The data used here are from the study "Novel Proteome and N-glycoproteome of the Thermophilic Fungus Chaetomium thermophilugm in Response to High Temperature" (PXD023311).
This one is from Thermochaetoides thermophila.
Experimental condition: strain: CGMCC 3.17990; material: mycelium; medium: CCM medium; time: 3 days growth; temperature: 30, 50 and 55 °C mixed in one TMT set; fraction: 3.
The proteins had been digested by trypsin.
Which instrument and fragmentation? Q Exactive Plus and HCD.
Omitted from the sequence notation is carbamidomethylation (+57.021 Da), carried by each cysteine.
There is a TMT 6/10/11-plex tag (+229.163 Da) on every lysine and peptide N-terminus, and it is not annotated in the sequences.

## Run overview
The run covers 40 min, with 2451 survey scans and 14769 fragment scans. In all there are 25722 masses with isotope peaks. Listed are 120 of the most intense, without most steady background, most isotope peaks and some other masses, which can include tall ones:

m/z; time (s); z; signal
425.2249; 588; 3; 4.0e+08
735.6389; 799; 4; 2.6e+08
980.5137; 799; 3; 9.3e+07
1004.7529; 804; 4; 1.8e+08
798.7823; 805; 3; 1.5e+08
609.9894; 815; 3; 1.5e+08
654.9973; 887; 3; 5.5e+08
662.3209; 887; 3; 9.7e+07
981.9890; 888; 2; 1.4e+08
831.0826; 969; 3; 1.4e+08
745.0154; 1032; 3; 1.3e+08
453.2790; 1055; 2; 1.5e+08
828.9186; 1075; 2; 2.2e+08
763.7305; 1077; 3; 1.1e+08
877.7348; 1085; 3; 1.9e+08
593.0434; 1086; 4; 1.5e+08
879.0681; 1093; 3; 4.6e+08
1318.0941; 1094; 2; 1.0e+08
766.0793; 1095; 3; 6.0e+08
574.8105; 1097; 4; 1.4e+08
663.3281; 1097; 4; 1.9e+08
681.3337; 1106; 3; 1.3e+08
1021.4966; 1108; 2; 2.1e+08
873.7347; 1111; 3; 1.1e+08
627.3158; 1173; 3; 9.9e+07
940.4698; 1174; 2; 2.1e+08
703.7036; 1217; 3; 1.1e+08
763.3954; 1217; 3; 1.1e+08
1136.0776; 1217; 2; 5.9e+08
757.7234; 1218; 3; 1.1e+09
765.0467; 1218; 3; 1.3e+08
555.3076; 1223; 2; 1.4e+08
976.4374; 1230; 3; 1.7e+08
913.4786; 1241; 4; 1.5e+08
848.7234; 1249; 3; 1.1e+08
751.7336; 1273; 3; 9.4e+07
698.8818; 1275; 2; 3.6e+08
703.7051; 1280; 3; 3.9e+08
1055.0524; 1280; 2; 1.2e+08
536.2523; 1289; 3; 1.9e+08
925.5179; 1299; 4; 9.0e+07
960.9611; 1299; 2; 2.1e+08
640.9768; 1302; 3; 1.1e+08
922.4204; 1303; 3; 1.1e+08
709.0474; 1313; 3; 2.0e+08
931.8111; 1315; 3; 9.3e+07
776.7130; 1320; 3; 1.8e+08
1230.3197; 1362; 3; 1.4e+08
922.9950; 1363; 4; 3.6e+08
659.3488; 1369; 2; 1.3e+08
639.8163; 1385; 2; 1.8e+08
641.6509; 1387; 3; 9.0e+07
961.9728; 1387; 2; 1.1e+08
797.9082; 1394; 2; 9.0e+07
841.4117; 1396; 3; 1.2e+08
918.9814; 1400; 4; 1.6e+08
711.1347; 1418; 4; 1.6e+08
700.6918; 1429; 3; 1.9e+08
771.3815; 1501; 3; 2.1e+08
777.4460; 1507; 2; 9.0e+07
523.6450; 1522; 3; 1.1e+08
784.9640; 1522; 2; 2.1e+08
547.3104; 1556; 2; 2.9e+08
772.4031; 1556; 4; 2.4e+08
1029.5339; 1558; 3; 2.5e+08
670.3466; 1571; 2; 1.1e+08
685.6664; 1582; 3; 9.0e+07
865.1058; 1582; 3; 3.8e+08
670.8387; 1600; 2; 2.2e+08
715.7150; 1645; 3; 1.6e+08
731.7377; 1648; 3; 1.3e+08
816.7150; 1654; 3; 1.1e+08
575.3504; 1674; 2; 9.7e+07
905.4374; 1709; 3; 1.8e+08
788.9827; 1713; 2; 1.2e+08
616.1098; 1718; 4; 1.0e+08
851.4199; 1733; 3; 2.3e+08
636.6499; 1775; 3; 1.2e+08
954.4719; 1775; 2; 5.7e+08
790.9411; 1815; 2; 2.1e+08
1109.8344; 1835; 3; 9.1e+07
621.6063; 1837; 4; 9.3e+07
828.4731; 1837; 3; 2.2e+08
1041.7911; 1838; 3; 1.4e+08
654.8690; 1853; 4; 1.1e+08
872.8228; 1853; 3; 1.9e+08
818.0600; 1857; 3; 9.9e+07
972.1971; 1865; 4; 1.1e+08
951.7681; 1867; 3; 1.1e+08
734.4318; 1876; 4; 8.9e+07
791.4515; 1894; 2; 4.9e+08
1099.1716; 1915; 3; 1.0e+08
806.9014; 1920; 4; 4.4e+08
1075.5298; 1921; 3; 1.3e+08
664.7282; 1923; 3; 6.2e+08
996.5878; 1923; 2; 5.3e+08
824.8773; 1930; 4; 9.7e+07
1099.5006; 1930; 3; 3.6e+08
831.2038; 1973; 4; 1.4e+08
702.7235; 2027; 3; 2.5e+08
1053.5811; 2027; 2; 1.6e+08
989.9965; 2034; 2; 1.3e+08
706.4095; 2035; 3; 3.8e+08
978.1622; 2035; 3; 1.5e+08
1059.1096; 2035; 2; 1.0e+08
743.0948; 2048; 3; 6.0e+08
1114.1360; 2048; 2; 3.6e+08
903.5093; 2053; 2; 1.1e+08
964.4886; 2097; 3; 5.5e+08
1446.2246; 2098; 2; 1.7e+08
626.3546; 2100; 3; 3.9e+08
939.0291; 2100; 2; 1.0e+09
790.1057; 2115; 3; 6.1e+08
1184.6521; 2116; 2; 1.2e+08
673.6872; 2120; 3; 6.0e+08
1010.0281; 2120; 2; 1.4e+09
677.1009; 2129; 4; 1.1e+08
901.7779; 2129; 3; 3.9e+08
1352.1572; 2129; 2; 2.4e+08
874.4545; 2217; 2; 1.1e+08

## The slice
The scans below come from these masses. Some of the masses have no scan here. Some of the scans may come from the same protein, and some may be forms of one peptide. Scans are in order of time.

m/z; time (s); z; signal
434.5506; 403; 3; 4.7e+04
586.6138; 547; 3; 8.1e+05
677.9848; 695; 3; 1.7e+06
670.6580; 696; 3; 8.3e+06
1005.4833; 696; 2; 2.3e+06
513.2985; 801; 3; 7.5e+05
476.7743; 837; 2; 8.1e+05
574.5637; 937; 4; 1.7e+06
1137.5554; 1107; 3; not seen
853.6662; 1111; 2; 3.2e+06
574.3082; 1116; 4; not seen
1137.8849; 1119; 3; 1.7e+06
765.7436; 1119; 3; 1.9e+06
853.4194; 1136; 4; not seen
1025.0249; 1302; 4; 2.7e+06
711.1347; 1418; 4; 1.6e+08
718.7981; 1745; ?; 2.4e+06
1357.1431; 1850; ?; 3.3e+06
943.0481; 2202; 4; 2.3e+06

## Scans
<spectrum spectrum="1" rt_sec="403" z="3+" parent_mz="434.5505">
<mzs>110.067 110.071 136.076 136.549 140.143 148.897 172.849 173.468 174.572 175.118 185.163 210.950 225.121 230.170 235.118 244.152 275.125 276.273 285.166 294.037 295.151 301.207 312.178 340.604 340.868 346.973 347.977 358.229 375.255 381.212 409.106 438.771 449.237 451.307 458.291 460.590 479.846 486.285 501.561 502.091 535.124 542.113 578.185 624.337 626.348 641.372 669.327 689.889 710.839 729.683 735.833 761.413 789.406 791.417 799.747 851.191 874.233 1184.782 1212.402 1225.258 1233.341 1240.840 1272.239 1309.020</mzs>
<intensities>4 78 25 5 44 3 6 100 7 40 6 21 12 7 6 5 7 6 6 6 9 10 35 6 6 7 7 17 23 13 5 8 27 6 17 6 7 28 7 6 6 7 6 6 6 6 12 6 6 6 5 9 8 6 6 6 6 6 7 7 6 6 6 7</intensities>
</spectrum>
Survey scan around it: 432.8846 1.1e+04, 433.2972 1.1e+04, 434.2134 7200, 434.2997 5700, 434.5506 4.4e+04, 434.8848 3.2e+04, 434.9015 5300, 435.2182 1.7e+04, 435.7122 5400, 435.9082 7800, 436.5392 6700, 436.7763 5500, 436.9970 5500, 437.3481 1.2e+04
Annotated peaks:
175.118	y1
312.178	y2
449.237	y3
225.121	y3 2+
669.327	y5
301.207	b1
358.229	b2
486.285	b3
295.151	y2-NH3
626.348	b5-CH4SO
789.406	b6-CH4SO
458.291	a3
110.071	imm. H
136.076	imm. Y
230.170	whole tag
Putative peptide: AGQM[Oxidation]GYHHR
Probability correct: 0.99

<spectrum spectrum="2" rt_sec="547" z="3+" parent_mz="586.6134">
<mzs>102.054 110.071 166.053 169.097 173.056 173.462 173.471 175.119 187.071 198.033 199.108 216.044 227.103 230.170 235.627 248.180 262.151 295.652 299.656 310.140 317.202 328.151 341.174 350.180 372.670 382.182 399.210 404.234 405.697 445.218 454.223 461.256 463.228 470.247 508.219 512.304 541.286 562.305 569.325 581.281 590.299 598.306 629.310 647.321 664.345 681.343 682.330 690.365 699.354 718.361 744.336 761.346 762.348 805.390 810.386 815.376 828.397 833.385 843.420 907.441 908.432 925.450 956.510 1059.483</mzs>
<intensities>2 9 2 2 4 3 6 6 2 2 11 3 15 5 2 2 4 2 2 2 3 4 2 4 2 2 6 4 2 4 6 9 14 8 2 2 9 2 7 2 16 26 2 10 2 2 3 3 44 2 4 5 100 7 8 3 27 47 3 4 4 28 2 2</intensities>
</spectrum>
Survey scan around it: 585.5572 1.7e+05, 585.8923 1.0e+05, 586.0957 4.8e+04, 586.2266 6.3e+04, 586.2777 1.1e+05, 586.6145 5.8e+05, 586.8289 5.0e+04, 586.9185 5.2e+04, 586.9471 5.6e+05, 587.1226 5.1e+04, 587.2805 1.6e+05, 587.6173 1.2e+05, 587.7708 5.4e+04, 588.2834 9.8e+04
Annotated peaks:
175.119	y1
262.151	y2
399.210	y3
470.247	y4
235.627	y4 2+
541.286	y5
598.306	y6
299.656	y6 2+
699.354	y7
350.180	y7 2+
828.397	y8
925.450	y9
463.228	y9 2+
317.202	b1
404.234	b2
461.256	b3
590.299	b4
647.321	b5
762.348	b6
833.385	b7
1059.483	b9
382.182	y3-NH3
581.281	y6-NH3
681.343	y7-H2O
682.330	y7-NH3
341.174	y7-H2O 2+
810.386	y8-H2O
405.697	y8-H2O 2+
907.441	y9-H2O
454.223	y9-H2O 2+
629.310	b5-H2O
744.336	b6-H2O
815.376	b7-H2O
562.305	a4
805.390	a7
169.097	AP internal
173.056	GD internal
187.071	GE internal
199.108	PE-CO internal
227.103	PE internal
310.140	PET-H2O internal
328.151	PET internal
102.054	imm. E
110.071	imm. H
230.170	whole tag
Putative peptide: SSGEGDAPETGAAHSR
Probability correct: 0.99

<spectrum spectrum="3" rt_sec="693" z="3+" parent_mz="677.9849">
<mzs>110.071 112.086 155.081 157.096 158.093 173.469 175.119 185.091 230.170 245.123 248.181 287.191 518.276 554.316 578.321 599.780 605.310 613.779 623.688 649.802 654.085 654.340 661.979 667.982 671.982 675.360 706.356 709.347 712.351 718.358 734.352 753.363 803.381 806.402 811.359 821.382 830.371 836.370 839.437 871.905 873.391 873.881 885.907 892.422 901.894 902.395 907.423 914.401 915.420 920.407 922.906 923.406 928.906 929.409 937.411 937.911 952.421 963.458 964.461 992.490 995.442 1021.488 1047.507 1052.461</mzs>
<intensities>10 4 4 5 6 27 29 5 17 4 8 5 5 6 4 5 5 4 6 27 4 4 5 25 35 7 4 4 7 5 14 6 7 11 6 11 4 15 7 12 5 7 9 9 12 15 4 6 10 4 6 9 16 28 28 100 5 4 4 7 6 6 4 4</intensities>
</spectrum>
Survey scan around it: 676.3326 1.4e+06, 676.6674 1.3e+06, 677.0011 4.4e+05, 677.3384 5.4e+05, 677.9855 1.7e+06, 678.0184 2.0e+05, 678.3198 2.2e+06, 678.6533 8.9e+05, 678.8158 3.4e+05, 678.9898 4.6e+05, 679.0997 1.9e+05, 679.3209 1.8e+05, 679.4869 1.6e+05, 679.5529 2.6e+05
Annotated peaks: none made
Putative peptide: not identified

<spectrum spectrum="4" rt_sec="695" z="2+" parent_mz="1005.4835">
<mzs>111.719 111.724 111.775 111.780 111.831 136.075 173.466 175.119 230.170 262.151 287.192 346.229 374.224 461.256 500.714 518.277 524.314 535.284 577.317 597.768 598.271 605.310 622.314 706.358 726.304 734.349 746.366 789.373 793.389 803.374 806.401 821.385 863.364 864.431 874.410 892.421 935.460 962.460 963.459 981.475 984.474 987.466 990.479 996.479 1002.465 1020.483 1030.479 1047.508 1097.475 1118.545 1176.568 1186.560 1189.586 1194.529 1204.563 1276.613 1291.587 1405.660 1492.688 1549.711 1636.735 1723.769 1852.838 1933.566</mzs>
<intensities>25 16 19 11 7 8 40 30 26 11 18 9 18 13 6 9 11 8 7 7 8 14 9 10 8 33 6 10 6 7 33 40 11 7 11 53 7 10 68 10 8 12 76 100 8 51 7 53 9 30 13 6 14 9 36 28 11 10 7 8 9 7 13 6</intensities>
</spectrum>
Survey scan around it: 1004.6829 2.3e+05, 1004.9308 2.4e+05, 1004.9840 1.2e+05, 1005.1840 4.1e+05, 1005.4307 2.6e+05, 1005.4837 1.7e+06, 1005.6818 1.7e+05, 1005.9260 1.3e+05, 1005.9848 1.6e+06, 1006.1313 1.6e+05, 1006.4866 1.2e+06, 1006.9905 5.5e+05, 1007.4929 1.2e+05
Annotated peaks:
175.119	y1
262.151	y2
535.284	y5
622.314	y6
806.401	y8
990.479	y10
1047.508	y11
1118.545	y12
1189.586	y13
1276.613	y14
1405.660	y15
1492.688	y16
1549.711	y17
1636.735	y18
1723.769	y19
287.192	b1
374.224	b2
461.256	b3
518.277	b4
605.310	b5
734.349	b6
821.385	b7
892.421	b8
963.459	b9
1020.483	b10
1204.563	b12
789.373	y8-NH3
1030.479	y11-NH3
803.374	b7-H2O
874.410	b8-H2O
1002.465	b10-H2O
1186.560	b12-H2O
346.229	a2
577.317	a5
706.358	a6
793.389	a7
864.431	a8
935.460	a9
1176.568	a12
996.479	parent-H2O 2+
230.170	whole tag
Putative peptide: GSSGSESAAGPSPSSSSVSR
Probability correct: 0.99

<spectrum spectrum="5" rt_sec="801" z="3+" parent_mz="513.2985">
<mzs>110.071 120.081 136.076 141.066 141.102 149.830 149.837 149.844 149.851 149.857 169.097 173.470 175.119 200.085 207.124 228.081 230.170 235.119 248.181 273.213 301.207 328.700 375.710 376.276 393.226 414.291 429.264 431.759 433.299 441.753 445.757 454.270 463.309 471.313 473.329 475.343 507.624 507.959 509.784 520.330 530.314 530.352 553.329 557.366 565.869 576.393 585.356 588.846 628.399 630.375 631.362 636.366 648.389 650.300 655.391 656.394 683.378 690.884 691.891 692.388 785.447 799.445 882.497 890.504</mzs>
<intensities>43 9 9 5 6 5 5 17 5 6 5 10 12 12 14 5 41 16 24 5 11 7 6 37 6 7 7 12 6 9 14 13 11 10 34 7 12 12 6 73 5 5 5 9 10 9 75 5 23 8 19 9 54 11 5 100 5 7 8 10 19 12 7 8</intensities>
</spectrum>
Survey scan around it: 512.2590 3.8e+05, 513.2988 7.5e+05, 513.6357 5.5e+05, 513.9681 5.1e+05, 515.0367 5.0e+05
Annotated peaks:
376.276	y1
463.309	y2
520.330	y3
648.389	y4
785.447	y5
393.226	y5 2+
882.497	y6
441.753	y6 2+
301.207	b1
414.291	b2
471.313	b3
585.356	b4
656.394	b5
890.504	b7
445.757	b7 2+
509.784	b8 2+
630.375	y4-H2O
631.362	y4-NH3
273.213	a1
628.399	a5
507.624	parent-NH3 3+
141.102	AP-CO internal
169.097	AP internal
207.124	PH-CO internal
235.119	PH internal
110.071	imm. H
230.170	whole tag
507.959	parent-NH3 3+ 13C
Putative peptide: ALGNAPHQGSK
Probability correct: 0.99

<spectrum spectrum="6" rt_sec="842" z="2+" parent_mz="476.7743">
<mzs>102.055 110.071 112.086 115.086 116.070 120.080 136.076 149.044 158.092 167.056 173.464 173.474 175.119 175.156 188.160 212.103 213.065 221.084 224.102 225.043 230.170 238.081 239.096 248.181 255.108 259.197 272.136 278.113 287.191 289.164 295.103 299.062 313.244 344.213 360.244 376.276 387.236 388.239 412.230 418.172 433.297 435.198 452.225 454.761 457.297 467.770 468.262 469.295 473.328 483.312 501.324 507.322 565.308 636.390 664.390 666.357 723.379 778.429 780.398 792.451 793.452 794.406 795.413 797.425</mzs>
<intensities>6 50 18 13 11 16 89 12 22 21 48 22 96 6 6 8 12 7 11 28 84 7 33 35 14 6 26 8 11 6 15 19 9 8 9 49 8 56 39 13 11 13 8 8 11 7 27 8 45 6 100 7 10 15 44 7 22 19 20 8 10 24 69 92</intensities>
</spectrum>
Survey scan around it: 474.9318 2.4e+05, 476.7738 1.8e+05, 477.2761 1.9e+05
Annotated peaks:
175.119	y1
565.308	y5
666.357	y6
287.191	b1
388.239	b2
778.429	b6
158.092	y1-NH3
259.197	a1
360.244	a2
467.770	parent-H2O 2+
468.262	parent-NH3 2+
112.086	imm. R-NH3
136.076	imm. Y
230.170	whole tag
Putative peptide: GTGYIGR
Probability correct: 0.75

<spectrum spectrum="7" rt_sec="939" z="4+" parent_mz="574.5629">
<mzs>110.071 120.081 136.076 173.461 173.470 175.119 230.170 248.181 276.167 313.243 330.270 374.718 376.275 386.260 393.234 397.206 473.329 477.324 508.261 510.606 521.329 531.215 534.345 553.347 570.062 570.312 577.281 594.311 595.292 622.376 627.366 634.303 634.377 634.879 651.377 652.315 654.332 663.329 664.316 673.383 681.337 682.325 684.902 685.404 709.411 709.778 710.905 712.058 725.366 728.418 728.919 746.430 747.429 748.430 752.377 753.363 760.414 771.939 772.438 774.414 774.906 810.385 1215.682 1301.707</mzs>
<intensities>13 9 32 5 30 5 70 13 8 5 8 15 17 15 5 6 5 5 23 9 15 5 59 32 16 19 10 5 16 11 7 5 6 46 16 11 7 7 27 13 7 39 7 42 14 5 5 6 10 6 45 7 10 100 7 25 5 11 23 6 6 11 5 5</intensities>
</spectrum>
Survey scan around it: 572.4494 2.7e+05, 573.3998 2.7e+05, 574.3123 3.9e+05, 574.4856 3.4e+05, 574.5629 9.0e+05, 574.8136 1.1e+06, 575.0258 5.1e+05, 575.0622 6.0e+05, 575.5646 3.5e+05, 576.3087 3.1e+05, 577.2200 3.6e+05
Annotated peaks:
376.275	y1
477.324	y2
534.345	y3
746.430	y5
393.234	b1
508.261	b2
595.292	b3
682.325	b4
753.363	b5
774.906	b10 2+
728.418	y5-H2O
577.281	b3-H2O
664.316	b4-H2O
654.332	a4
725.366	a5
622.376	TYK internal
627.366	KPN[Deamidated]G internal
709.411	STYK internal
136.076	imm. Y
230.170	whole tag
747.429	y5 13C
Putative peptide: YDSSASSTYKPN[Deamidated]GTK with an M+1 precursor
Probability correct: 0.85

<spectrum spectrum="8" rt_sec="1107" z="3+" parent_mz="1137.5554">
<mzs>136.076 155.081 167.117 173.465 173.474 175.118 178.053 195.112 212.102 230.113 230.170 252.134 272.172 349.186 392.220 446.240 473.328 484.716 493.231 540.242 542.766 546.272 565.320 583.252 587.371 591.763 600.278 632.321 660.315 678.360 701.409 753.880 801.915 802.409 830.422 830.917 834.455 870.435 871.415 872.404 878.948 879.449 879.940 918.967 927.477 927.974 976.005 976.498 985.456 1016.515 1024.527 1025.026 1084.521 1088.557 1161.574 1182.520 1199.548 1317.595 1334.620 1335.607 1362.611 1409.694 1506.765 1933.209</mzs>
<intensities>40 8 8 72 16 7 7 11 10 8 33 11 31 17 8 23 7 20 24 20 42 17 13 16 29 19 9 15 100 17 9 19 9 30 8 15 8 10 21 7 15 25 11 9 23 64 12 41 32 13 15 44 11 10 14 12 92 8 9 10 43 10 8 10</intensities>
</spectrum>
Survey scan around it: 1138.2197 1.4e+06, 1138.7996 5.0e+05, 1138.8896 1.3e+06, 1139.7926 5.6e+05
Annotated peaks:
473.328	y2
587.371	y3
701.409	y4
1088.557	y8
1409.694	y11
1506.765	y12
753.880	y12 2+
802.409	y13 2+
830.917	y14 2+
879.449	y15 2+
927.974	y16 2+
976.498	y17 2+
1025.026	y18 2+
546.272	b3
660.315	b4
871.415	b6
985.456	b7
1084.521	b8
1199.548	b9
1362.611	b10
870.435	y15-H2O 2+
918.967	y16-H2O 2+
1016.515	y18-NH3 2+
1182.520	b9-NH3
632.321	a4
1334.620	a10
155.081	PG internal
167.117	PP-CO internal
195.112	PP internal
212.102	NP internal
252.134	PPG internal
349.186	PPPG internal
446.240	PPPPG internal
540.242	PNNVD internal
136.076	imm. Y
230.170	whole tag
Putative peptide: DSNNPNNVDYPPPPGPPPSHANSN[Deamidated]NNKP
Probability correct: 0.35
Not ruled out: DSNNPNNVDYPPPPGPPPSHAN[Deamidated]SNNNKP (confidence 0.30); DSNNPNNVDYPPPPGPPPSHANSNN[Deamidated]NKP (confidence 0.25)

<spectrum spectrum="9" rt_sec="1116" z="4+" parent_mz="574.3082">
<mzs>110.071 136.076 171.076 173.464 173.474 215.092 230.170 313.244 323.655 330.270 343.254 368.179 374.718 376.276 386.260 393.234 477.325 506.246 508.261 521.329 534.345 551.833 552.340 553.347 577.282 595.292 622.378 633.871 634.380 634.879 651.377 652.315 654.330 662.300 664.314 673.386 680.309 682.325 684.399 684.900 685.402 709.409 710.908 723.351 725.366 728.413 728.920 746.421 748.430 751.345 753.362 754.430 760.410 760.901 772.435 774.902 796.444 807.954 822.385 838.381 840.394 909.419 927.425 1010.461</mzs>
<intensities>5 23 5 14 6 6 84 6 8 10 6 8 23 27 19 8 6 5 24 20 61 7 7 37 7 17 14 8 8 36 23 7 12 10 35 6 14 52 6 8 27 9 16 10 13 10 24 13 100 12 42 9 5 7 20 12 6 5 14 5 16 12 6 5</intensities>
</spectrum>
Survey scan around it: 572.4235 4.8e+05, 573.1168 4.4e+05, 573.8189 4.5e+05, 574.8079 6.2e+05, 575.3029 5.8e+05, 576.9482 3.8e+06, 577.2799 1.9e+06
Annotated peaks:
376.276	y1
477.325	y2
534.345	y3
746.421	y5
552.340	y6 2+
633.871	y7 2+
684.399	y8 2+
393.234	b1
508.261	b2
595.292	b3
682.325	b4
753.362	b5
840.394	b6
927.425	b7
774.902	b10 2+
728.413	y5-H2O
577.282	b3-H2O
664.314	b4-H2O
822.385	b6-H2O
909.419	b7-H2O
1010.461	b8-H2O
654.330	a4
725.366	a5
622.378	TYK internal
709.409	STYK internal
136.076	imm. Y
230.170	whole tag
684.900	y8 2+ 13C
Putative peptide: YDSSASSTYKPN[Deamidated]GTK
Probability correct: 0.98

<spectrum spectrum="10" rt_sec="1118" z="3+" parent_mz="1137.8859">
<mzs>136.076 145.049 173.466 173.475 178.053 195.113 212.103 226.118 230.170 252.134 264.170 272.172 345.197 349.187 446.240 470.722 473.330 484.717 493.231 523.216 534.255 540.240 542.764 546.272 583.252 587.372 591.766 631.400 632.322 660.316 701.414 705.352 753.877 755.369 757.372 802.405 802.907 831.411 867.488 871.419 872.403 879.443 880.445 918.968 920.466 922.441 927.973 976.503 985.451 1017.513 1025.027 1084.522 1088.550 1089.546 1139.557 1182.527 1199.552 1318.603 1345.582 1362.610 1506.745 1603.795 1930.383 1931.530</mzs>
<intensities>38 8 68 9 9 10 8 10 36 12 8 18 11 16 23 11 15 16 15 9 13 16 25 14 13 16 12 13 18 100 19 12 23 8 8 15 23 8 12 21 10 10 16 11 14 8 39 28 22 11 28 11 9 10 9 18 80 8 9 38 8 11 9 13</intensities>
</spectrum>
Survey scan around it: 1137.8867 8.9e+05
Annotated peaks:
473.330	y2
587.372	y3
701.414	y4
1017.513	y7
1088.550	y8
705.352	y11 2+
1506.745	y12
753.877	y12 2+
1603.795	y13
802.405	y13 2+
879.443	y15 2+
927.973	y16 2+
976.503	y17 2+
1025.027	y18 2+
345.197	b1
546.272	b3
660.316	b4
757.372	b5
871.419	b6
985.451	b7
1084.522	b8
1199.552	b9
1362.610	b10
918.968	y16-H2O 2+
1182.527	b9-NH3
1345.582	b10-NH3
632.322	a4
195.113	PP internal
212.103	NP internal
252.134	PPG internal
349.187	PPPG internal
446.240	PPPPG internal
540.240	PNNVD internal
136.076	imm. Y
230.170	whole tag
802.907	y13 2+ 13C
1089.546	y8 13C
Putative peptide: DSNNPNNVDYPPPPGPPPSHANSN[Deamidated]NNKP with an M+1 precursor
Probability correct: 0.90

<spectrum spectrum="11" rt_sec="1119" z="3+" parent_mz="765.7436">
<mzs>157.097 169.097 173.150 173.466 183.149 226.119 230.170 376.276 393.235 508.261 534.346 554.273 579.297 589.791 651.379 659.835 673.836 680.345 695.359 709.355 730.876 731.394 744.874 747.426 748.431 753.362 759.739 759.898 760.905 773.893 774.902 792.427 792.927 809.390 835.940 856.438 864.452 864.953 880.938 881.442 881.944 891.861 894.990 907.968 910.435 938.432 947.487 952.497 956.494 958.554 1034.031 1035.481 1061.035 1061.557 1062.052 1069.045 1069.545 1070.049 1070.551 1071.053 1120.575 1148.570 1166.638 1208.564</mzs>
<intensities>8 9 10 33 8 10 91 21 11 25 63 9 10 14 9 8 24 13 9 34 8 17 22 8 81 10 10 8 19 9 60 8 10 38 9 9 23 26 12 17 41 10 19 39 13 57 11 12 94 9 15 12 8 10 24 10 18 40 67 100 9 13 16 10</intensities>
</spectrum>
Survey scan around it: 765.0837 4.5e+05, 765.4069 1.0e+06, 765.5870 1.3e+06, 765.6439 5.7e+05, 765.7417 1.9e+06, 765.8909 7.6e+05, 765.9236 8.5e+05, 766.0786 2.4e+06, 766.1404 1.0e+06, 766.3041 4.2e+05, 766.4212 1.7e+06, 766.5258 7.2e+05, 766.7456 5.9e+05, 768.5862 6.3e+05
Annotated peaks:
376.276	y1
534.346	y3
393.235	b1
508.261	b2
753.362	b5
774.902	b10 2+
880.938	b12 2+
759.739	parent-NH3 3+
230.170	whole tag
881.442	b12 2+ 13C
Putative peptide: YDSSASSTYKPN[Deamidated]GTK with an M+1 precursor
Probability correct: 0.55

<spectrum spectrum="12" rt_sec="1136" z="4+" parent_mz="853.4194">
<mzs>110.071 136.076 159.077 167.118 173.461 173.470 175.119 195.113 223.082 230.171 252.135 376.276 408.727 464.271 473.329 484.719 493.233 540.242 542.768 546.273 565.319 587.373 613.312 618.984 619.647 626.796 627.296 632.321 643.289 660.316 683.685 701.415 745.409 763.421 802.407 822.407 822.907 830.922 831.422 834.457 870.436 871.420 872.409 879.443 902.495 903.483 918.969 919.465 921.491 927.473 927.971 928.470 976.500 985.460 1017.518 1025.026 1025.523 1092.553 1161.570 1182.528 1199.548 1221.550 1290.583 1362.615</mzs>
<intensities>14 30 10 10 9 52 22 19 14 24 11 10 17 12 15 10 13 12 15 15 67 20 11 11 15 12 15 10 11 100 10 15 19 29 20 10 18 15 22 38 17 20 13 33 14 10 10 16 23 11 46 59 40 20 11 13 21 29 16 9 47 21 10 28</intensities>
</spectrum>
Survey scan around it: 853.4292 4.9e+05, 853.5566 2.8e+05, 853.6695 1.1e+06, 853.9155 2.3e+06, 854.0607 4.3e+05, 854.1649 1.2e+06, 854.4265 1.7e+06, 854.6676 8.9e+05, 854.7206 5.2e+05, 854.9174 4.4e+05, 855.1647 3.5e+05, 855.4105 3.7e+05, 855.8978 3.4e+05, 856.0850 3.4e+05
Annotated peaks:
473.329	y2
587.373	y3
701.415	y4
902.495	y6
1017.518	y7
613.312	y9 2+
802.407	y13 2+
830.922	y14 2+
879.443	y15 2+
927.971	y16 2+
618.984	y16 3+
976.500	y17 2+
1025.026	y18 2+
683.685	y18 3+
546.273	b3
660.316	b4
871.420	b6
985.460	b7
1199.548	b9
1362.615	b10
822.407	y14-NH3 2+
870.436	y15-H2O 2+
918.969	y16-H2O 2+
919.465	y16-NH3 2+
643.289	b4-NH3
1182.528	b9-NH3
632.321	a4
167.118	PP-CO internal
195.113	PP internal
252.135	PPG internal
540.242	PNNVD internal
110.071	imm. H
136.076	imm. Y
230.171	whole tag
822.907	y14-NH3 2+ 13C
831.422	y14 2+ 13C
928.470	y16 2+ 13C
1025.523	y18 2+ 13C
Putative peptide: DSNNPNNVDYPPPPGPPPSHAN[Deamidated]SNNNKP
Probability correct: 0.60
Not ruled out: DSNNPNNVDYPPPPGPPPSHANSN[Deamidated]NNKP (confidence 0.35); DSNNPNNVDYPPPPGPPPSHANSNN[Deamidated]NKP (confidence 0.05)

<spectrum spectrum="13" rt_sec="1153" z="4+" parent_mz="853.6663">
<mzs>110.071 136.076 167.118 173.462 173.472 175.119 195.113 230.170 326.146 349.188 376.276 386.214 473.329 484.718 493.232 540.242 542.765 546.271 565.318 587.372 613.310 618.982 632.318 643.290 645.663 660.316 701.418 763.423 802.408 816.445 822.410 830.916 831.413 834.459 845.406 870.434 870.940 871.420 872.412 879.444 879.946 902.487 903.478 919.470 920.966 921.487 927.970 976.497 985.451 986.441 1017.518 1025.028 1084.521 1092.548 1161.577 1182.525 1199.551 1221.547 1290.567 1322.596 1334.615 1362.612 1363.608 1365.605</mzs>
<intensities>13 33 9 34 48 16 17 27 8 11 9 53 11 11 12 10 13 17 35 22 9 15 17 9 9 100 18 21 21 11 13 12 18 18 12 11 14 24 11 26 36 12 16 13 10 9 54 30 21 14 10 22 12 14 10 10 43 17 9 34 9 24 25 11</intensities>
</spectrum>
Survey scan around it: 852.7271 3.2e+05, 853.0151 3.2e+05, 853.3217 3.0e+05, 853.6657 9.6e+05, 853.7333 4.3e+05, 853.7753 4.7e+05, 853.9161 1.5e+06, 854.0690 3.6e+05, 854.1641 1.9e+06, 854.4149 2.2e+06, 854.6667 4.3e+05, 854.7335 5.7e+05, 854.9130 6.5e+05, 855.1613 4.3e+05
Annotated peaks:
473.329	y2
587.372	y3
701.418	y4
816.445	y5
903.478	y6
1017.518	y7
613.310	y9 2+
802.408	y13 2+
830.916	y14 2+
879.444	y15 2+
927.970	y16 2+
618.982	y16 3+
976.497	y17 2+
1025.028	y18 2+
546.271	b3
660.316	b4
871.420	b6
985.451	b7
1084.521	b8
1199.551	b9
1362.612	b10
822.410	y14-NH3 2+
870.434	y15-H2O 2+
643.290	b4-NH3
1182.525	b9-NH3
632.318	a4
1334.615	a10
167.118	PP-CO internal
195.113	PP internal
326.146	NNP internal
349.188	PPPG internal
540.242	PNNVD internal
110.071	imm. H
136.076	imm. Y
230.170	whole tag
831.413	y14 2+ 13C
870.940	y15-H2O 2+ 13C
879.946	y15 2+ 13C
1363.608	b10 13C
Putative peptide: DSNNPNNVDYPPPPGPPPSHANSN[Deamidated]NNKP with an M+1 precursor
Probability correct: 0.90

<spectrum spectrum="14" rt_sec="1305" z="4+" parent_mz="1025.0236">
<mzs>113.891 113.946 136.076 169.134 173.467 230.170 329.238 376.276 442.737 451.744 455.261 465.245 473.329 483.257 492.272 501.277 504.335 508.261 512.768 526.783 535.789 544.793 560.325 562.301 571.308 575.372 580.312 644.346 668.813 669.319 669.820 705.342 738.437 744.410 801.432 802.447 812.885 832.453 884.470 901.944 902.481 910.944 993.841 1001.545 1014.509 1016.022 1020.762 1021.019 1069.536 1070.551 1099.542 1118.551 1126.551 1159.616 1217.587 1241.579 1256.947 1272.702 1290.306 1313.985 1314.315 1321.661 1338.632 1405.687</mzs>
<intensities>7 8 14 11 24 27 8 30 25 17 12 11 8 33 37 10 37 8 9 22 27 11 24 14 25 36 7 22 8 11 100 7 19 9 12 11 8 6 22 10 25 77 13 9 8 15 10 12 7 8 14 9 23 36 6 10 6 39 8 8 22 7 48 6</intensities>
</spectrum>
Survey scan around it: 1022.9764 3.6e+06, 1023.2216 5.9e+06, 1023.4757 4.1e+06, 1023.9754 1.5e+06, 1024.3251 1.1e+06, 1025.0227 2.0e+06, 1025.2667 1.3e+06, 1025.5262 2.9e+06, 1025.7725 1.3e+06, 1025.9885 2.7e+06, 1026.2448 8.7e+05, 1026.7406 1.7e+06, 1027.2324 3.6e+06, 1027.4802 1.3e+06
Annotated peaks:
376.276	y1
473.329	y2
644.346	y10 2+
1217.587	y20 2+
993.841	y23 3+
1256.947	y31 3+
329.238	b1
802.447	b6
1118.551	b9
832.453	b12 2+
1405.687	b22 2+
1020.762	parent-NH3 4+
230.170	whole tag
1021.019	parent-NH3 4+ 13C
Putative peptide: VTAVSDSNDKTSPTESFVENQDGSRPSSENPK
Probability correct: 0.60

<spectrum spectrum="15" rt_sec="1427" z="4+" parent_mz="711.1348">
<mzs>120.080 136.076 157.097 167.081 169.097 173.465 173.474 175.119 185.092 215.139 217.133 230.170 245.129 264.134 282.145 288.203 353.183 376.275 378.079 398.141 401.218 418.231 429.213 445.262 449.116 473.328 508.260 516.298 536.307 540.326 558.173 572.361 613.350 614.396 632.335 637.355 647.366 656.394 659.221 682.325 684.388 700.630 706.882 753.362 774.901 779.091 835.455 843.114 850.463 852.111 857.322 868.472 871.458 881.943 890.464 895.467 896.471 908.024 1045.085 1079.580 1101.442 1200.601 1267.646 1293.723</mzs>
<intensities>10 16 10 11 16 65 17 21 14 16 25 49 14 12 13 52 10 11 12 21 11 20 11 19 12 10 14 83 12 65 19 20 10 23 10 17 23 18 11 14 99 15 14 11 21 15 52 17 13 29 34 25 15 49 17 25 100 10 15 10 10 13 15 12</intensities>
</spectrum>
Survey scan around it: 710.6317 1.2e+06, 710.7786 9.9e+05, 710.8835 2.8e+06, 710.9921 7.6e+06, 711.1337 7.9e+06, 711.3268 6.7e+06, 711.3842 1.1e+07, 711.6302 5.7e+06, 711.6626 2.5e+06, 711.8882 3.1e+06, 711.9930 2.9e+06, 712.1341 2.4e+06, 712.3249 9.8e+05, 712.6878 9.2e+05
Annotated peaks:
175.119	y1
288.203	y2
540.326	y7 2+
508.260	b2
682.325	b4
753.362	b5
774.901	b10 2+
637.355	y9-H2O 2+
1267.646	b17-H2O 2+
120.080	imm. F
136.076	imm. Y
230.170	whole tag
Putative peptide: YDSSASSTYKPN[Deamidated]GTKFEIR with an M+2 precursor
Probability correct: 0.70

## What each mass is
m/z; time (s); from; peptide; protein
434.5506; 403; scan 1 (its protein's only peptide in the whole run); AGQM[Oxidation]GYHHR; Large ribosomal subunit protein uL3 (G0RXW1) (rests on one peptide)
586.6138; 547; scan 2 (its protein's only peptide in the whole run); SSGEGDAPETGAAHSR; Uncharacterized protein (G0SBI2) (rests on one peptide)
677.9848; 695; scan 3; not assigned; -
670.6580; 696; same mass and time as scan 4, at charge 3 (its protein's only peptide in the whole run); GSSGSESAAGPSPSSSSVSR; Fe2OG dioxygenase domain-containing protein (G0S5A7) (rests on one peptide)
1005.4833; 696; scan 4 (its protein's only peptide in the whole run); GSSGSESAAGPSPSSSSVSR; Fe2OG dioxygenase domain-containing protein (G0S5A7) (rests on one peptide)
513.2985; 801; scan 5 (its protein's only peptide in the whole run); ALGNAPHQGSK; mitochondrial processing peptidase (G0SBW8) (rests on one peptide)
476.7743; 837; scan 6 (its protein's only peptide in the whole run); GTGYIGR (uncertain); Probable dipeptidyl-aminopeptidase B (G0SHR4), if the peptide is right (rests on one peptide)
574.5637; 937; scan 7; YDSSASSTYKPN[Deamidated]GTK with an M+1 precursor; Aspartic-type endopeptidase-like protein (G0S288)
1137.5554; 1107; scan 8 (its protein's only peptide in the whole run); DSNNPNNVDYPPPPGPPPSHANSN[Deamidated]NNKP (site uncertain); Uncharacterized protein (G0SBR8) (rests on one peptide)
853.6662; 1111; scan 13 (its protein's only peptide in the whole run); DSNNPNNVDYPPPPGPPPSHANSN[Deamidated]NNKP with an M+1 precursor; Uncharacterized protein (G0SBR8) (rests on one peptide)
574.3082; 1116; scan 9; YDSSASSTYKPN[Deamidated]GTK; Aspartic-type endopeptidase-like protein (G0S288)
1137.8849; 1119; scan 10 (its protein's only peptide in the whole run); DSNNPNNVDYPPPPGPPPSHANSN[Deamidated]NNKP with an M+1 precursor; Uncharacterized protein (G0SBR8) (rests on one peptide)
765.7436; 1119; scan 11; YDSSASSTYKPN[Deamidated]GTK with an M+1 precursor (uncertain); Aspartic-type endopeptidase-like protein (G0S288), if the peptide is right
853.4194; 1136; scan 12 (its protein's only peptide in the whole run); DSNNPNNVDYPPPPGPPPSHAN[Deamidated]SNNNKP (site uncertain); Uncharacterized protein (G0SBR8) (rests on one peptide)
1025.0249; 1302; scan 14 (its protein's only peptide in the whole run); VTAVSDSNDKTSPTESFVENQDGSRPSSENPK (uncertain); GPI-anchored cell surface glycoprotein (G0S6L4), if the peptide is right (rests on one peptide)
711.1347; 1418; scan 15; YDSSASSTYKPN[Deamidated]GTKFEIR with an M+2 precursor (uncertain); Aspartic-type endopeptidase-like protein (G0S288), if the peptide is right
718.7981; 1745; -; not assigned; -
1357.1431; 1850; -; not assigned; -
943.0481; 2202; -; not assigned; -